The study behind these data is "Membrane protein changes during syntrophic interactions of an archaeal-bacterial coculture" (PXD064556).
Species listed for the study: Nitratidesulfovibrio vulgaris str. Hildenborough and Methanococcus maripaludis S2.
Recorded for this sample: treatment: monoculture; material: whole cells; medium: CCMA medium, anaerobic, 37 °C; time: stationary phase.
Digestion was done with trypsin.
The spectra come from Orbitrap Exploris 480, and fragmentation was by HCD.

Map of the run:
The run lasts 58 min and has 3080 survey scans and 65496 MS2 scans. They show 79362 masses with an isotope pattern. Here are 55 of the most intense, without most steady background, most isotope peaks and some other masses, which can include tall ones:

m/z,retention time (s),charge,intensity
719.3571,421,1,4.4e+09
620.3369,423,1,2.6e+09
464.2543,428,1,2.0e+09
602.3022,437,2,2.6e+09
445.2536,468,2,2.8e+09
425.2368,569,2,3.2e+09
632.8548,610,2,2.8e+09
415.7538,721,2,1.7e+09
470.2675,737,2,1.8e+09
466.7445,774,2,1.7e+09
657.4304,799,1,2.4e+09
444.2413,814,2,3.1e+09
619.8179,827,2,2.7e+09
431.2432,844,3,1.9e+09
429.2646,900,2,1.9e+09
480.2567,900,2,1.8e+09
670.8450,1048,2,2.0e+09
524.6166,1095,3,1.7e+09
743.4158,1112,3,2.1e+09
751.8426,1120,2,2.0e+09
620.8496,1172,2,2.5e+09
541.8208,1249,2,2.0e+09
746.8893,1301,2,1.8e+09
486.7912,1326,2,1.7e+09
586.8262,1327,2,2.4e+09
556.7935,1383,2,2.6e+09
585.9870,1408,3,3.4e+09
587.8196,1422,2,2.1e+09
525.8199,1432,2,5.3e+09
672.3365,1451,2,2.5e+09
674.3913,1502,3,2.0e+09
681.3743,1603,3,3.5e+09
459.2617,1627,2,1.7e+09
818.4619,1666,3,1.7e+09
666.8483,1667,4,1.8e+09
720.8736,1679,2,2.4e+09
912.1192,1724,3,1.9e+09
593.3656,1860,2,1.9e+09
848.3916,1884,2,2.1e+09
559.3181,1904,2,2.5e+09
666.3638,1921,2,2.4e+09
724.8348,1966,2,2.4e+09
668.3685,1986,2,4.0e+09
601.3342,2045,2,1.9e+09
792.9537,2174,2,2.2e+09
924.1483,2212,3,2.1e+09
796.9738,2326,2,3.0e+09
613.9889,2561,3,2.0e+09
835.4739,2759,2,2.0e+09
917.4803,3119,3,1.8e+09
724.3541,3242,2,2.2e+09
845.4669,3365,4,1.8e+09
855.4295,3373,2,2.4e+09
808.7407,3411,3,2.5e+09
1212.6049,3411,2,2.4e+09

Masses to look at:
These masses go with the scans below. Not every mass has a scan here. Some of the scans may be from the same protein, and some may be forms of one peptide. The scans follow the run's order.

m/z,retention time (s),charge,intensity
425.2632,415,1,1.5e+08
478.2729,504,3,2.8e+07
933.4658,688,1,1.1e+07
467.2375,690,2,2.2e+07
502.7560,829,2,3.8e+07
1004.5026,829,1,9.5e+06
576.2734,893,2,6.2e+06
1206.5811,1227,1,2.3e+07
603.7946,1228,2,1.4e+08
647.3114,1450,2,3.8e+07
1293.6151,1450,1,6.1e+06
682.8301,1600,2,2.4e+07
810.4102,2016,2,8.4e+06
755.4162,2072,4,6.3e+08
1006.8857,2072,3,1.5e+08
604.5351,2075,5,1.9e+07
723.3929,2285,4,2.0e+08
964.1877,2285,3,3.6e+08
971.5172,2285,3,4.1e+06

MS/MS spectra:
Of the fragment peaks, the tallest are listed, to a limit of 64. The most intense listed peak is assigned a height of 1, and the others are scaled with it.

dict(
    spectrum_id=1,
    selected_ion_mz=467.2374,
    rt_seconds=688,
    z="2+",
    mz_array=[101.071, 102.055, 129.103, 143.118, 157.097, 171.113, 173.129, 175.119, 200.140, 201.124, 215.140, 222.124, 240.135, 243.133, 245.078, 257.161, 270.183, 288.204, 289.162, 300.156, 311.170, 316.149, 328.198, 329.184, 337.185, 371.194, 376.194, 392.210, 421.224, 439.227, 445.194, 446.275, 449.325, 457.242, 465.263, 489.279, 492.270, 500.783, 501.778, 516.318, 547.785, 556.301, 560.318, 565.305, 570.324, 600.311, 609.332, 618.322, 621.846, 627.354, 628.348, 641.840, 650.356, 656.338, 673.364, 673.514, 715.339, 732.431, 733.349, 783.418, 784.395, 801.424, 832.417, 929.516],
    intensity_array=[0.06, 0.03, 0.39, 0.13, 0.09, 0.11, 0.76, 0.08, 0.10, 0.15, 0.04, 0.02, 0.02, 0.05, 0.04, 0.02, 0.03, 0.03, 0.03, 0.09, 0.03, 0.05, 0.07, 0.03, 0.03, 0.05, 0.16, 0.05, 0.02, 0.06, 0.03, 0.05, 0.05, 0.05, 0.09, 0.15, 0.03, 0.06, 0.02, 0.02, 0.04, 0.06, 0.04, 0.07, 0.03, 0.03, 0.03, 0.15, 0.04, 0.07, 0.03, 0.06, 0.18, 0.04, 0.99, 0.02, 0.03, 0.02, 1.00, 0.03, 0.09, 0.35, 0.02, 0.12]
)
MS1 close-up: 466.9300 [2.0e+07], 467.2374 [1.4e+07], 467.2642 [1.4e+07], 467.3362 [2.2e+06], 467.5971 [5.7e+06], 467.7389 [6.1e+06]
Putative IDs:
1. TVDELSGGR	near certain, 99%
From: 5,10-methylenetetrahydromethanopterin reductase (mer, Q6M159)
Annotated peaks: 175.119 y_1, 289.162 y_3, 376.194 y_4, 489.279 y_5, 618.322 y_6, 733.349 y_7, 832.417 y_8, 201.124 b_2, 316.149 b_3, 445.194 b_4, 600.311 y_6-H2O, 715.339 y_7-H2O, 173.129 a_2, 102.055 immonium E

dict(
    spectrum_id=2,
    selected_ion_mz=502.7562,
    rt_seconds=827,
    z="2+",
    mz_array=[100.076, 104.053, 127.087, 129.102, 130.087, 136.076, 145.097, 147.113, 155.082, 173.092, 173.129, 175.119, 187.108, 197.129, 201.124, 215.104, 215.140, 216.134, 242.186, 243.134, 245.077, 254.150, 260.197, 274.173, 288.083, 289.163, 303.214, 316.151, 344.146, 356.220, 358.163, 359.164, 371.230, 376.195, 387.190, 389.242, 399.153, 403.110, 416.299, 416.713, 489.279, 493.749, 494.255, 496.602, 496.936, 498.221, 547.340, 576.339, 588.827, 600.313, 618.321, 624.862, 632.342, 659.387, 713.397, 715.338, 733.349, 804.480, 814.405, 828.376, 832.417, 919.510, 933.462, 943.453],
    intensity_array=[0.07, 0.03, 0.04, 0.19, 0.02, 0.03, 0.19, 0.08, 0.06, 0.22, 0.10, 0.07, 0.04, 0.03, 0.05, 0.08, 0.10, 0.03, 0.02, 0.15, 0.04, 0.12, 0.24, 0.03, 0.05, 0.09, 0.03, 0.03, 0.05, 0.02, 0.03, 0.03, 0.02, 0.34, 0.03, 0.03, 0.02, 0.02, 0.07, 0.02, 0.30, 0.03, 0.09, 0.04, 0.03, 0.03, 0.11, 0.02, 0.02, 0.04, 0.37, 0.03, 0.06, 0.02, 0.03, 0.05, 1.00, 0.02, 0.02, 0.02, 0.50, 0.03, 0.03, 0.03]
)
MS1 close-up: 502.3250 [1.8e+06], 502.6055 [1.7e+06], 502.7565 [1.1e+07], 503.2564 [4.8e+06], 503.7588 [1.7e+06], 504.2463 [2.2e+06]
Against scan 1, this peptide measures about 71.04 Da heavier. The peaks in common include scan 1's y_1, y_3, y_4, y_5, y_6, y_7 and y_8. Shifted by that mass: that scan's b_3 to 387.190 (b_4 here).
Putative IDs:
1. ATVDELSGGR	near certain, 99%
From: 5,10-methylenetetrahydromethanopterin reductase (mer, Q6M159)
Annotated peaks: 175.119 y_1, 289.163 y_3, 376.195 y_4, 489.279 y_5, 618.321 y_6, 733.349 y_7, 832.417 y_8, 416.713 y_8++, 933.462 y_9, 173.092 b_2, 387.190 b_4, 359.164 y_4-NH3, 600.313 y_6-H2O, 715.338 y_7-H2O, 814.405 y_8-H2O, 155.082 b_2-H2O, 254.150 b_3-H2O, 498.221 b_5-H2O, 145.097 a_2, 493.749 p-H2O++, 173.129 int. TV-CO, 187.108 int. VD-CO, 201.124 int. TV, 215.104 int. VD, 215.140 int. EL-CO, 243.134 int. EL, 245.077 int. DE, 316.151 int. TVD, 344.146 int. VDE, 358.163 int. DEL

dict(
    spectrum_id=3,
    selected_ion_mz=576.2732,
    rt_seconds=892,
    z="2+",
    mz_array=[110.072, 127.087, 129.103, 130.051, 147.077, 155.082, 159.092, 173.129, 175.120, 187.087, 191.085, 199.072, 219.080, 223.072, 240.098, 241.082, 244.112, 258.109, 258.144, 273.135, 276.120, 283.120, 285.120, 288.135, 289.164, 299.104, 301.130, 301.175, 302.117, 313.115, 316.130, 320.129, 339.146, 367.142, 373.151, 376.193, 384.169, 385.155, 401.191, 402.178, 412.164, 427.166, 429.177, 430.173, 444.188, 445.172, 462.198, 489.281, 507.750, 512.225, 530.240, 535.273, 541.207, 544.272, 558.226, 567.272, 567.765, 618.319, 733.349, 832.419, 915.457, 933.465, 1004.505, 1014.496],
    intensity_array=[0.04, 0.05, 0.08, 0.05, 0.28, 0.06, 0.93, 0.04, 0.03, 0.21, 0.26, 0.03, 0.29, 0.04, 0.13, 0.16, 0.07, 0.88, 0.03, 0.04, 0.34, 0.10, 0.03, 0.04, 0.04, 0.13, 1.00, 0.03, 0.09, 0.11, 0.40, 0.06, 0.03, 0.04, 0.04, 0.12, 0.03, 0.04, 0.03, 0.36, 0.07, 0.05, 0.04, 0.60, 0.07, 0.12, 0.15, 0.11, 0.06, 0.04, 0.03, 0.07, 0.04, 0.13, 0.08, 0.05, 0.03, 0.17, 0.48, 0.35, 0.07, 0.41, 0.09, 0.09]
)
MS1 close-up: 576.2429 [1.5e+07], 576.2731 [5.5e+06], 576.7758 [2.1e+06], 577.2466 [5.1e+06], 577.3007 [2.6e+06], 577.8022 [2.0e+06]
Compared with scan 2, the neutral mass is about 147.03 Da heavier. Shared peaks include that scan's y_1, y_3, y_4, y_5, y_6, y_7, y_8 and y_9. Moved by the same mass: scan 2's b_2 to 320.129 (b_3 here).
Putative IDs:
1. M[Oxidation]ATVDELSGGR	near certain, 99%
From: 5,10-methylenetetrahydromethanopterin reductase (mer, Q6M159)
Annotated peaks: 175.120 y_1, 289.164 y_3, 376.193 y_4, 489.281 y_5, 618.319 y_6, 733.349 y_7, 832.419 y_8, 933.465 y_9, 1004.505 y_10, 219.080 b_2, 320.129 b_3, 915.457 y_9-H2O, 155.082 b_2-CH4SO, 302.117 b_3-H2O, 401.191 b_4-H2O, 191.085 a_2, 544.272 p-CH4SO++, 567.272 p-H2O++, 567.765 p-NH3++, 258.144 int. LSG

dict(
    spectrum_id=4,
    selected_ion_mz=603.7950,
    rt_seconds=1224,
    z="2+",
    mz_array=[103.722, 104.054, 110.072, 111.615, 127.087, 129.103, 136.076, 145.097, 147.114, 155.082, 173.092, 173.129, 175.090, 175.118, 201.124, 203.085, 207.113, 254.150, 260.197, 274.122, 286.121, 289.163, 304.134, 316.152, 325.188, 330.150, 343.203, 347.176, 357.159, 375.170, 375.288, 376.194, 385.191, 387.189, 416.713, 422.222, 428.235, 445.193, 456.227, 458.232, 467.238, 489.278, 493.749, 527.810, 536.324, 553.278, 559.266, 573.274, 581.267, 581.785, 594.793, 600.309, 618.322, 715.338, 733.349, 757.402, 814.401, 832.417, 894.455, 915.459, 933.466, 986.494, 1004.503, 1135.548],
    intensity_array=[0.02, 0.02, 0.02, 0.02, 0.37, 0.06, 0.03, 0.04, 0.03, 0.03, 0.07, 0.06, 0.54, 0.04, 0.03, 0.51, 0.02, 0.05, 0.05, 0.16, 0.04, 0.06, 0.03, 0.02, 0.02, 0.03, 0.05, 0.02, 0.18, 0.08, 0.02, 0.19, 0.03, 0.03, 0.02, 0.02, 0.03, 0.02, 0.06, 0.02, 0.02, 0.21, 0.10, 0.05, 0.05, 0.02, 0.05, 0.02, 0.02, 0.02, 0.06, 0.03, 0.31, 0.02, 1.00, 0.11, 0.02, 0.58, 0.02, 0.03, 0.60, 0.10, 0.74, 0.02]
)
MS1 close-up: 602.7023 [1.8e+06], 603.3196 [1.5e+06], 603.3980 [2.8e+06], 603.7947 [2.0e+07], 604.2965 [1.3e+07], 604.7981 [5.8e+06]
Compared with scan 2, the neutral mass is about 202.08 Da heavier. Shared peaks include that scan's y_3, y_4, y_5, y_6, y_7, y_8, y_8++ and y_9. Shifted by that mass: that scan's b_2 to 375.170 (b_4 here).
Putative IDs:
1. AMATVDELSGGR	near certain, 99%
From: 5,10-methylenetetrahydromethanopterin reductase (mer, Q6M159)
Annotated peaks: 175.118 y_1, 289.163 y_3, 376.194 y_4, 489.278 y_5, 618.322 y_6, 733.349 y_7, 832.417 y_8, 416.713 y_8++, 933.466 y_9, 467.238 y_9++, 1004.503 y_10, 1135.548 y_11, 203.085 b_2, 274.122 b_3, 375.170 b_4, 600.309 y_6-H2O, 715.338 y_7-H2O, 814.401 y_8-H2O, 915.459 y_9-H2O, 458.232 y_9-H2O++, 986.494 y_10-H2O, 493.749 y_10-H2O++, 559.266 y_11-H2O++, 357.159 b_4-H2O, 456.227 b_5-H2O, 175.090 a_2, 347.176 a_4, 594.793 p-H2O++, 145.097 int. AT-CO, 155.082 int. AT-H2O, 173.092 int. AT, 173.129 int. TV-CO, 201.124 int. TV, 286.121 int. MAT-H2O, 304.134 int. MAT, 316.152 int. TVD, 387.189 int. ATVD, 445.193 int. TVDE, 104.054 immonium M

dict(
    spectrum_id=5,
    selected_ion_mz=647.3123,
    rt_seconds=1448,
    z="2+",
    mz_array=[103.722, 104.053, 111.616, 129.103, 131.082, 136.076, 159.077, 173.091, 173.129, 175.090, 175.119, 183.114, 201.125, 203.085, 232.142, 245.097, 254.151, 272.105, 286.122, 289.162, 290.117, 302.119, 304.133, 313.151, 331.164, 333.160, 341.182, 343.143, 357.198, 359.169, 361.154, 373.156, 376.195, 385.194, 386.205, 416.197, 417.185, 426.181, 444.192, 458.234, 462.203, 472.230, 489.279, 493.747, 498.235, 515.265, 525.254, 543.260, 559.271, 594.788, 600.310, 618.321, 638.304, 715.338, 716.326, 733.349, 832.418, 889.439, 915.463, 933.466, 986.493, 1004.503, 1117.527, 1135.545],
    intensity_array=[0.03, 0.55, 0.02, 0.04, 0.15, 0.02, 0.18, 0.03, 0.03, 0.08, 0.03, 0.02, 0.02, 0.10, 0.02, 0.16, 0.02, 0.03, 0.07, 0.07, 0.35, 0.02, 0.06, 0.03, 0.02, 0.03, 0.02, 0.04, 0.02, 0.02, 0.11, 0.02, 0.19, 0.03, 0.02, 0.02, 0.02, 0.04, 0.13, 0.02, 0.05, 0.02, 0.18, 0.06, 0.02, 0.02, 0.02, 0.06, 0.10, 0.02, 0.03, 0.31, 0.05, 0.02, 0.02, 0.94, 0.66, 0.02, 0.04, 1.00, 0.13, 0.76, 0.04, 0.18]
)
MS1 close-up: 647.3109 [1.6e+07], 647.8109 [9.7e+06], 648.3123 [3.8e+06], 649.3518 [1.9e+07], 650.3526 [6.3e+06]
Against scan 4, this peptide measures about 87.03 Da heavier. The peaks in common include scan 4's y_4, y_5, y_6, y_7, y_8, y_9, y_10 and y_11. Shifted by that mass: scan 4's b_2 to 290.117 (b_3 here), b_3 to 361.154 (b_4 here), b_4 to 462.203 (b_5 here).
Putative IDs:
1. SAMATVDELSGGR	near certain, 99%
From: 5,10-methylenetetrahydromethanopterin reductase (mer, Q6M159)
Annotated peaks: 175.119 y_1, 232.142 y_2, 289.162 y_3, 376.195 y_4, 489.279 y_5, 618.321 y_6, 733.349 y_7, 832.418 y_8, 933.466 y_9, 1004.503 y_10, 1135.545 y_11, 159.077 b_2, 290.117 b_3, 361.154 b_4, 462.203 b_5, 359.169 y_4-NH3, 600.310 y_6-H2O, 715.338 y_7-H2O, 716.326 y_7-NH3, 915.463 y_9-H2O, 458.234 y_9-H2O++, 986.493 y_10-H2O, 493.747 y_10-H2O++, 1117.527 y_11-H2O, 559.271 y_11-H2O++, 594.788 y_12-H2O++, 272.105 b_3-H2O, 343.143 b_4-H2O, 444.192 b_5-H2O, 543.260 b_6-H2O, 131.082 a_2, 333.160 a_4, 638.304 p-H2O++, 173.091 int. AT, 173.129 int. TV-CO, 175.090 int. AM-CO, 183.114 int. TV-H2O, 201.125 int. TV, 203.085 int. AM, 286.122 int. MAT-H2O, 304.133 int. MAT, 104.053 immonium M

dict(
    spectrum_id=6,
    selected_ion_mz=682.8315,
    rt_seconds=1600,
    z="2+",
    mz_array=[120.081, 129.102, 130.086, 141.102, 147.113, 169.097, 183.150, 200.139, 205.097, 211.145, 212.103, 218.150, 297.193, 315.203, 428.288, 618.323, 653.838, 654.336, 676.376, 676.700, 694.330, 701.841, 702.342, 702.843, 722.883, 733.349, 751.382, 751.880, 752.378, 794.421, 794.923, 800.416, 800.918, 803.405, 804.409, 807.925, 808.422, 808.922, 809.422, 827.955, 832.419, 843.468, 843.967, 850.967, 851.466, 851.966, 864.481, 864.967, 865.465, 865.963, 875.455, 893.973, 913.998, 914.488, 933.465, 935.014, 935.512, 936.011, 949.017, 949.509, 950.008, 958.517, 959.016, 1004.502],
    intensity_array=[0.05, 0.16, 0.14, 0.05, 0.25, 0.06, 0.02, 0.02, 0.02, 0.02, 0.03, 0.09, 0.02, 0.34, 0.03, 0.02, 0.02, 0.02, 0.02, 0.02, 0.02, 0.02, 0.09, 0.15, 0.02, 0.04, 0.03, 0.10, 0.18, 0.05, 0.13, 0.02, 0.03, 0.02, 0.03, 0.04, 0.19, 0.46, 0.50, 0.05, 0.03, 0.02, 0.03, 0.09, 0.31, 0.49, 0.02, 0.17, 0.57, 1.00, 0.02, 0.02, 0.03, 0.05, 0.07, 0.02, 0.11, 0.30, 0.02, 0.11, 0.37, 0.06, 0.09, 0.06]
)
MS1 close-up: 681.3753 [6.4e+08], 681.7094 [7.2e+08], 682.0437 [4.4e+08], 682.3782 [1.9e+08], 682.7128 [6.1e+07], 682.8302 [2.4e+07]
Compared with scan 5, this peptide measures about 71.04 Da heavier. Recurring here: scan 5's y_6, y_7, y_8, y_9 and y_10.
Putative IDs:
1. ASAMATVDELSGGR	likely, 65%
2. another sequence or form	long shot, 35%
From: 5,10-methylenetetrahydromethanopterin reductase (mer, Q6M159), if the peptide is right
Annotated peaks: 618.323 y_6, 733.349 y_7, 832.419 y_8, 933.465 y_9, 1004.502 y_10, 212.103 b_3-H2O

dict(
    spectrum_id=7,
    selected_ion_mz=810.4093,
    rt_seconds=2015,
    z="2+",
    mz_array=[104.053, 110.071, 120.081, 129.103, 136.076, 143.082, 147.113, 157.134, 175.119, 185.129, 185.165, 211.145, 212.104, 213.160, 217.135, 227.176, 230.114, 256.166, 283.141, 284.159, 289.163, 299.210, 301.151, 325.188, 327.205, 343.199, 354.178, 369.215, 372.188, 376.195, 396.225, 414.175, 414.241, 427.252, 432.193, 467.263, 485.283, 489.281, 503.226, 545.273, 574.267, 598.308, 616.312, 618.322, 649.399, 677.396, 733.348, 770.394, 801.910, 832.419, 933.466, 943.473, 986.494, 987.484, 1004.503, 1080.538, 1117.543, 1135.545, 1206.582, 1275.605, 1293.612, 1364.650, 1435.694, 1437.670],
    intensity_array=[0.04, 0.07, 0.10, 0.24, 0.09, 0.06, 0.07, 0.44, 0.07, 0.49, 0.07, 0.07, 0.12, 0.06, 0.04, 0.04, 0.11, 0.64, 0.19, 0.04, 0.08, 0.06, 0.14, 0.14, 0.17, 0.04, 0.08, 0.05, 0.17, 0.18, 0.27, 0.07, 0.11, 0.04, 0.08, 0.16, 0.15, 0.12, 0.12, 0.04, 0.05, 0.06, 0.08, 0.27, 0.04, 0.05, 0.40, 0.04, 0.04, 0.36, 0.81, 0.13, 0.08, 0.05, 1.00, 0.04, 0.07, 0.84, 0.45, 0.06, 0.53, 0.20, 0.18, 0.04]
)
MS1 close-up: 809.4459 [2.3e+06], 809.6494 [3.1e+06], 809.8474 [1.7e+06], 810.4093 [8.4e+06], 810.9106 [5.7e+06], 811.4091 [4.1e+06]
Against scan 5, this peptide measures about 326.19 Da heavier. The peaks in common include scan 5's y_4, y_5, y_6, y_7, y_8, y_9, y_10 and y_11. Shifted by that mass: that scan's b_3 to 616.312 (b_7 here).
Putative IDs:
1. AIAASAMATVDELSGGR	near certain, 99%
From: 5,10-methylenetetrahydromethanopterin reductase (mer, Q6M159)
Annotated peaks: 175.119 y_1, 289.163 y_3, 376.195 y_4, 489.281 y_5, 618.322 y_6, 733.348 y_7, 832.419 y_8, 933.466 y_9, 1004.503 y_10, 1135.545 y_11, 1206.582 y_12, 1293.612 y_13, 1364.650 y_14, 1435.694 y_15, 185.129 b_2, 256.166 b_3, 327.205 b_4, 616.312 b_7, 986.494 y_10-H2O, 987.484 y_10-NH3, 1117.543 y_11-H2O, 1275.605 y_13-H2O, 396.225 b_5-H2O, 467.263 b_6-H2O, 598.308 b_7-H2O, 770.394 b_9-H2O, 157.134 a_2, 299.210 a_4, 143.082 int. AA, 212.104 int. AAS-H2O, 230.114 int. AAS, 301.151 int. AASA, 343.199 int. IAAS, 104.053 immonium M

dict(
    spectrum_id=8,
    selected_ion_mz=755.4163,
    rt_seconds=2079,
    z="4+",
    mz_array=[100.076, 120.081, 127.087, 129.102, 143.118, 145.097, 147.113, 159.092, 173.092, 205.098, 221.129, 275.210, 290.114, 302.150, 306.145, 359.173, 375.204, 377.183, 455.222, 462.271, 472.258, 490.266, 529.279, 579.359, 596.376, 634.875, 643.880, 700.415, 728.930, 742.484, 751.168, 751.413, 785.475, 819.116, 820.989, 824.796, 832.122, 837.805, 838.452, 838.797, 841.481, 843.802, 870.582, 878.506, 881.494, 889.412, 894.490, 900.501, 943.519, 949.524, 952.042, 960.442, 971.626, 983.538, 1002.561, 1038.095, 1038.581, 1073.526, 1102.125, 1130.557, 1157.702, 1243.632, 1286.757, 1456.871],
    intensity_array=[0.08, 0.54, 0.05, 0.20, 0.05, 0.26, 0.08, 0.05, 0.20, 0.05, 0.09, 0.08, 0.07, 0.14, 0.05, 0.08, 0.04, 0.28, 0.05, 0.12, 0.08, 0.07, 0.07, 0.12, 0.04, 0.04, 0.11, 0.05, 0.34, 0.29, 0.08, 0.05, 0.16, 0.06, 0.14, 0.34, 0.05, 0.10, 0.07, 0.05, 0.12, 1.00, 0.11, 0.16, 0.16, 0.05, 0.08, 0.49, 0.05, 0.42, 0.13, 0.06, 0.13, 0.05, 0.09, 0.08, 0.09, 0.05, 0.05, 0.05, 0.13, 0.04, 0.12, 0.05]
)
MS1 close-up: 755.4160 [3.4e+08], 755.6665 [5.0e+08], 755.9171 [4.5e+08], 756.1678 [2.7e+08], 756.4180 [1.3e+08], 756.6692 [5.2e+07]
Putative IDs:
1. ATFGIGPGDKATFDALGIEWTKPVGTIKK	near certain, 99%
From: 5,10-methylenetetrahydromethanopterin reductase (mer, Q6M159)
Annotated peaks: 147.113 y_1, 275.210 y_2, 742.484 y_7, 870.582 y_8, 971.626 y_9, 1157.702 y_10, 579.359 y_10++, 1286.757 y_11, 643.880 y_11++, 700.415 y_12++, 1456.871 y_13, 728.930 y_13++, 785.475 y_14++, 820.989 y_15++, 878.506 y_16++, 952.042 y_17++, 1002.561 y_18++, 1038.095 y_19++, 1102.125 y_20++, 824.796 y_23+++, 843.802 y_24+++, 881.494 y_25+++, 900.501 y_26+++, 949.524 y_27+++, 173.092 b_2, 377.183 b_4, 490.266 b_5, 129.102 y_1-H2O, 634.875 y_11-H2O++, 943.519 y_17-NH3++, 302.150 b_3-H2O, 359.173 b_4-H2O, 472.258 b_5-H2O, 529.279 b_6-H2O, 1130.557 b_22-NH3++, 145.097 a_2, 462.271 a_5, 751.168 p-NH3++++, 205.098 int. FG, 306.145 int. TFG, 375.204 int. FGIG, 596.376 int. PVGTIK, 120.081 immonium F, 159.092 immonium W, 751.413 p-NH3++++ M+1

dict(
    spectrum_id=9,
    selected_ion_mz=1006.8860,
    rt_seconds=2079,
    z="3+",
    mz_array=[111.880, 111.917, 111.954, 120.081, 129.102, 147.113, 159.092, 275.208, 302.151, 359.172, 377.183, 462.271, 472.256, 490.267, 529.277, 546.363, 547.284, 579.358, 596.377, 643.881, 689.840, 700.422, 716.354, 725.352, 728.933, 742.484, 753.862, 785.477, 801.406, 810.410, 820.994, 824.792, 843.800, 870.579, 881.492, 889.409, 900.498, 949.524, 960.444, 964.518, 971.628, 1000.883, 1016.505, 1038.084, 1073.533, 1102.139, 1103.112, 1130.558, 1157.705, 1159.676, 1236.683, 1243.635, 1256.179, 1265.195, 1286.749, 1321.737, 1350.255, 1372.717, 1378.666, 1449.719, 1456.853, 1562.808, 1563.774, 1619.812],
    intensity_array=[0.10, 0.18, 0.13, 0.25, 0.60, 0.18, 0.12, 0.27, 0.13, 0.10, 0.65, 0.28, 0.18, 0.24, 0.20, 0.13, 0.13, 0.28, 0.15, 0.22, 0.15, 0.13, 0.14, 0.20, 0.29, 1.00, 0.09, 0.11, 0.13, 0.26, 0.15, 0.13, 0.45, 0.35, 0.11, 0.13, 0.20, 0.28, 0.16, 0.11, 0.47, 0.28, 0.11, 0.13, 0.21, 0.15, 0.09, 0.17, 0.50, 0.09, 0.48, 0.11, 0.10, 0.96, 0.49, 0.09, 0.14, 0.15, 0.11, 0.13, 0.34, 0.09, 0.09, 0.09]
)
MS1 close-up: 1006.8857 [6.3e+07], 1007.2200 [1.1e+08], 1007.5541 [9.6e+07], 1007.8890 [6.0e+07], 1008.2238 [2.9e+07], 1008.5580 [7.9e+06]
Same neutral mass as scan 8, at another charge and at about the same time. Recurring here: that scan's y_13, y_13++, y_14++, y_15++, y_19++, y_20++, y_26+++ and y_27+++.
Putative IDs:
1. ATFGIGPGDKATFDALGIEWTKPVGTIKK	near certain, 99%
From: 5,10-methylenetetrahydromethanopterin reductase (mer, Q6M159)
Annotated peaks: 147.113 y_1, 275.208 y_2, 546.363 y_5, 742.484 y_7, 870.579 y_8, 971.628 y_9, 1157.705 y_10, 579.358 y_10++, 1286.749 y_11, 643.881 y_11++, 700.422 y_12++, 1456.853 y_13, 728.933 y_13++, 785.477 y_14++, 820.994 y_15++, 1038.084 y_19++, 1102.139 y_20++, 1236.683 y_23++, 1265.195 y_24++, 1321.737 y_25++, 1350.255 y_26++, 900.498 y_26+++, 949.524 y_27+++, 377.183 b_4, 490.267 b_5, 547.284 b_6, 1378.666 b_14, 689.840 b_14++, 1449.719 b_15, 725.352 b_15++, 1562.808 b_16, 1619.812 b_17, 810.410 b_17++, 1372.717 b_27++, 129.102 y_1-H2O, 1256.179 y_24-H2O++, 302.151 b_3-H2O, 359.172 b_4-H2O, 472.256 b_5-H2O, 529.277 b_6-H2O, 716.354 b_15-H2O++, 801.406 b_17-H2O++, 1130.558 b_22-NH3++, 462.271 a_5, 1000.883 p-H2O+++, 596.377 int. PVGTIK, 120.081 immonium F, 159.092 immonium W

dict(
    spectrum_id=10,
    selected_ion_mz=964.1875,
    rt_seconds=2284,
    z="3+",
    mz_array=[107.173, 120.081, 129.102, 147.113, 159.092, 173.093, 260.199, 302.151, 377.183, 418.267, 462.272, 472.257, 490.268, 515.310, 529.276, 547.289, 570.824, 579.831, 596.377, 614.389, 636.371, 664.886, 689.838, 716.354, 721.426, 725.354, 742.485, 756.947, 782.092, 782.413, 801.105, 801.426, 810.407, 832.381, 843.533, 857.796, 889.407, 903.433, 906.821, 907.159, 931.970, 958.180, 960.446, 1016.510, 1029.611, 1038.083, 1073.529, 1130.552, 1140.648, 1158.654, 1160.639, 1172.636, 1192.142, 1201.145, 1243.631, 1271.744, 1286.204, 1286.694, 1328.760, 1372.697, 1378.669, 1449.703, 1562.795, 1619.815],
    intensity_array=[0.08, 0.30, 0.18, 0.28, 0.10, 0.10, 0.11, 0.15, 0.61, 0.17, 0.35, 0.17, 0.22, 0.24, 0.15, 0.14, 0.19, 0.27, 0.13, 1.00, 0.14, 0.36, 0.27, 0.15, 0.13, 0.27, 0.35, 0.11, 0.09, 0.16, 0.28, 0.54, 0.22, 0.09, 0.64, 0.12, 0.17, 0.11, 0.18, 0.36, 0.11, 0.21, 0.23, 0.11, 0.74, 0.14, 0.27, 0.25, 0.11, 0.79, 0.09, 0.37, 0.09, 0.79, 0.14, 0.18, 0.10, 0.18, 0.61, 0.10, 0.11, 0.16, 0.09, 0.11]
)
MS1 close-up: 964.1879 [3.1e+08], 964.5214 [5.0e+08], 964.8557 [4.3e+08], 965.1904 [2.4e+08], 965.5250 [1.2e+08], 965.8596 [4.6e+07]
Relative to scan 8, the neutral mass is about 128.10 Da lighter. Shared peaks include that scan's b_2, b_4, b_5 and y_1. Moved by the same mass, divided by the ion's charge: scan 8's y_7 to 614.389 (y_6 here), y_8 to 742.485 (y_7 here), y_9 to 843.533 (y_8 here), y_10 to 1029.611 (y_9 here), y_10++ to 515.310 (y_9++ here).
Putative IDs:
1. ATFGIGPGDKATFDALGIEWTKPVGTIK	near certain, 99%
From: 5,10-methylenetetrahydromethanopterin reductase (mer, Q6M159)
Annotated peaks: 147.113 y_1, 260.199 y_2, 418.267 y_4, 614.389 y_6, 742.485 y_7, 843.533 y_8, 1029.611 y_9, 515.310 y_9++, 1158.654 y_10, 579.831 y_10++, 1271.744 y_11, 636.371 y_11++, 1328.760 y_12, 664.886 y_12++, 721.426 y_13++, 756.947 y_14++, 1038.083 y_19++, 1172.636 y_22++, 1201.145 y_23++, 1286.204 y_25++, 857.796 y_25+++, 906.821 y_26+++, 173.093 b_2, 377.183 b_4, 490.268 b_5, 547.289 b_6, 1378.669 b_14, 689.838 b_14++, 1449.703 b_15, 725.354 b_15++, 1562.795 b_16, 1619.815 b_17, 810.407 b_17++, 129.102 y_1-H2O, 596.377 y_6-H2O, 1140.648 y_10-H2O, 570.824 y_10-H2O++, 1192.142 y_23-H2O++, 302.151 b_3-H2O, 472.257 b_5-H2O, 529.276 b_6-H2O, 716.354 b_15-H2O++, 462.272 a_5, 958.180 p-H2O+++, 120.081 immonium F, 159.092 immonium W, 907.159 y_26+++ M+1

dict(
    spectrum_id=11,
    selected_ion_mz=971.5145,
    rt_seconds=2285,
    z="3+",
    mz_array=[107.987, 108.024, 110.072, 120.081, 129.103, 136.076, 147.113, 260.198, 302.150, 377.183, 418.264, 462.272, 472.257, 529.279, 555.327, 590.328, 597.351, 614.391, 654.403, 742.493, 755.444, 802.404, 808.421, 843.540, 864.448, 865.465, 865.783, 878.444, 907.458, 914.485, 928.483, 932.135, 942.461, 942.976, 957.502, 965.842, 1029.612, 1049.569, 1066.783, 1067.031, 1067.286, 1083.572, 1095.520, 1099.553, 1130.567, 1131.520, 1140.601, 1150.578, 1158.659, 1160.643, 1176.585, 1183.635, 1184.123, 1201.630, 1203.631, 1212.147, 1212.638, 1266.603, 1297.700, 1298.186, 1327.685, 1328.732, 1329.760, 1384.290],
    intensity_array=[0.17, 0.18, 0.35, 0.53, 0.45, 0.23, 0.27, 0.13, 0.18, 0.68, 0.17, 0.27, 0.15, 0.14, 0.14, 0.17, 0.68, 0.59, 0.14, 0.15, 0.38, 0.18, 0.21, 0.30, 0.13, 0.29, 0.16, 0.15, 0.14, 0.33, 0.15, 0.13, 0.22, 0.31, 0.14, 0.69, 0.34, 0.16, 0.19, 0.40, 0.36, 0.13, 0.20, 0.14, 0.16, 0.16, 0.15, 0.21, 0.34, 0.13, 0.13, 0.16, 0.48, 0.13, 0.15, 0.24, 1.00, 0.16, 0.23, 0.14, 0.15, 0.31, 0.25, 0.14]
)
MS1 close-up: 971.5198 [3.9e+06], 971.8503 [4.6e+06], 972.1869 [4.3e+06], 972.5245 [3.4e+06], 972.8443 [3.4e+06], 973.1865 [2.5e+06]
Putative IDs:
1. ATFGIGPGDKATFDALGIEWTKPVGTIK plus a sodium ion in place of a proton (+21.982 Da), site not determined	toss-up, 40%
2. another sequence or form	toss-up, 60%
From: 5,10-methylenetetrahydromethanopterin reductase (mer, Q6M159), if the peptide is right
Annotated peaks: 147.113 y_1, 260.198 y_2, 418.264 y_4, 614.391 y_6, 742.493 y_7, 843.540 y_8, 1029.612 y_9, 1158.659 y_10, 1328.732 y_12, 1183.635 y_22++, 1212.147 y_23++, 377.183 b_4, 942.461 b_19++, 129.103 y_1-H2O, 597.351 y_6-NH3, 1203.631 y_23-NH3++, 302.150 b_3-H2O, 472.257 b_5-H2O, 529.279 b_6-H2O, 965.842 p-NH3+++, 120.081 immonium F

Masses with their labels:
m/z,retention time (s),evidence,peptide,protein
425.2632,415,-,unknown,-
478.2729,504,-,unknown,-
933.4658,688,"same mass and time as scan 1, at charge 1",TVDELSGGR,mer
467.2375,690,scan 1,TVDELSGGR,mer
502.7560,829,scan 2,ATVDELSGGR,mer
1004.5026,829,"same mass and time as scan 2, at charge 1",ATVDELSGGR,mer
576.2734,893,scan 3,M[Oxidation]ATVDELSGGR,mer
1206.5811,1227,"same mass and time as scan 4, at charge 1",AMATVDELSGGR,mer
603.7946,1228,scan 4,AMATVDELSGGR,mer
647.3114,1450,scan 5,SAMATVDELSGGR,mer
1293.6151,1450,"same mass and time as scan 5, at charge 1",SAMATVDELSGGR,mer
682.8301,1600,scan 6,ASAMATVDELSGGR (uncertain),"mer, if the peptide is right"
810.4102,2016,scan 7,AIAASAMATVDELSGGR,mer
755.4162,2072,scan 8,ATFGIGPGDKATFDALGIEWTKPVGTIKK,mer
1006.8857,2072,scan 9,ATFGIGPGDKATFDALGIEWTKPVGTIKK,mer
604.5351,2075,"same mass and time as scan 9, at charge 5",ATFGIGPGDKATFDALGIEWTKPVGTIKK,mer
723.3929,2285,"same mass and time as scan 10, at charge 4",ATFGIGPGDKATFDALGIEWTKPVGTIK,mer
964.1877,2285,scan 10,ATFGIGPGDKATFDALGIEWTKPVGTIK,mer
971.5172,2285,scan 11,"ATFGIGPGDKATFDALGIEWTKPVGTIK and a sodium ion in place of a proton (+21.982 Da), position not fixed by the fragments (only a guess)","mer, if the peptide is right"

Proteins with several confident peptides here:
- Scans 1, 2, 3, 4, 5, 7, 8, 9 and 10: 8 peptides of 5,10-methylenetetrahydromethanopterin reductase (mer, Q6M159). These scans cover residues 71-116 of its 320 residues. Scans 6 and 11 may belong here too.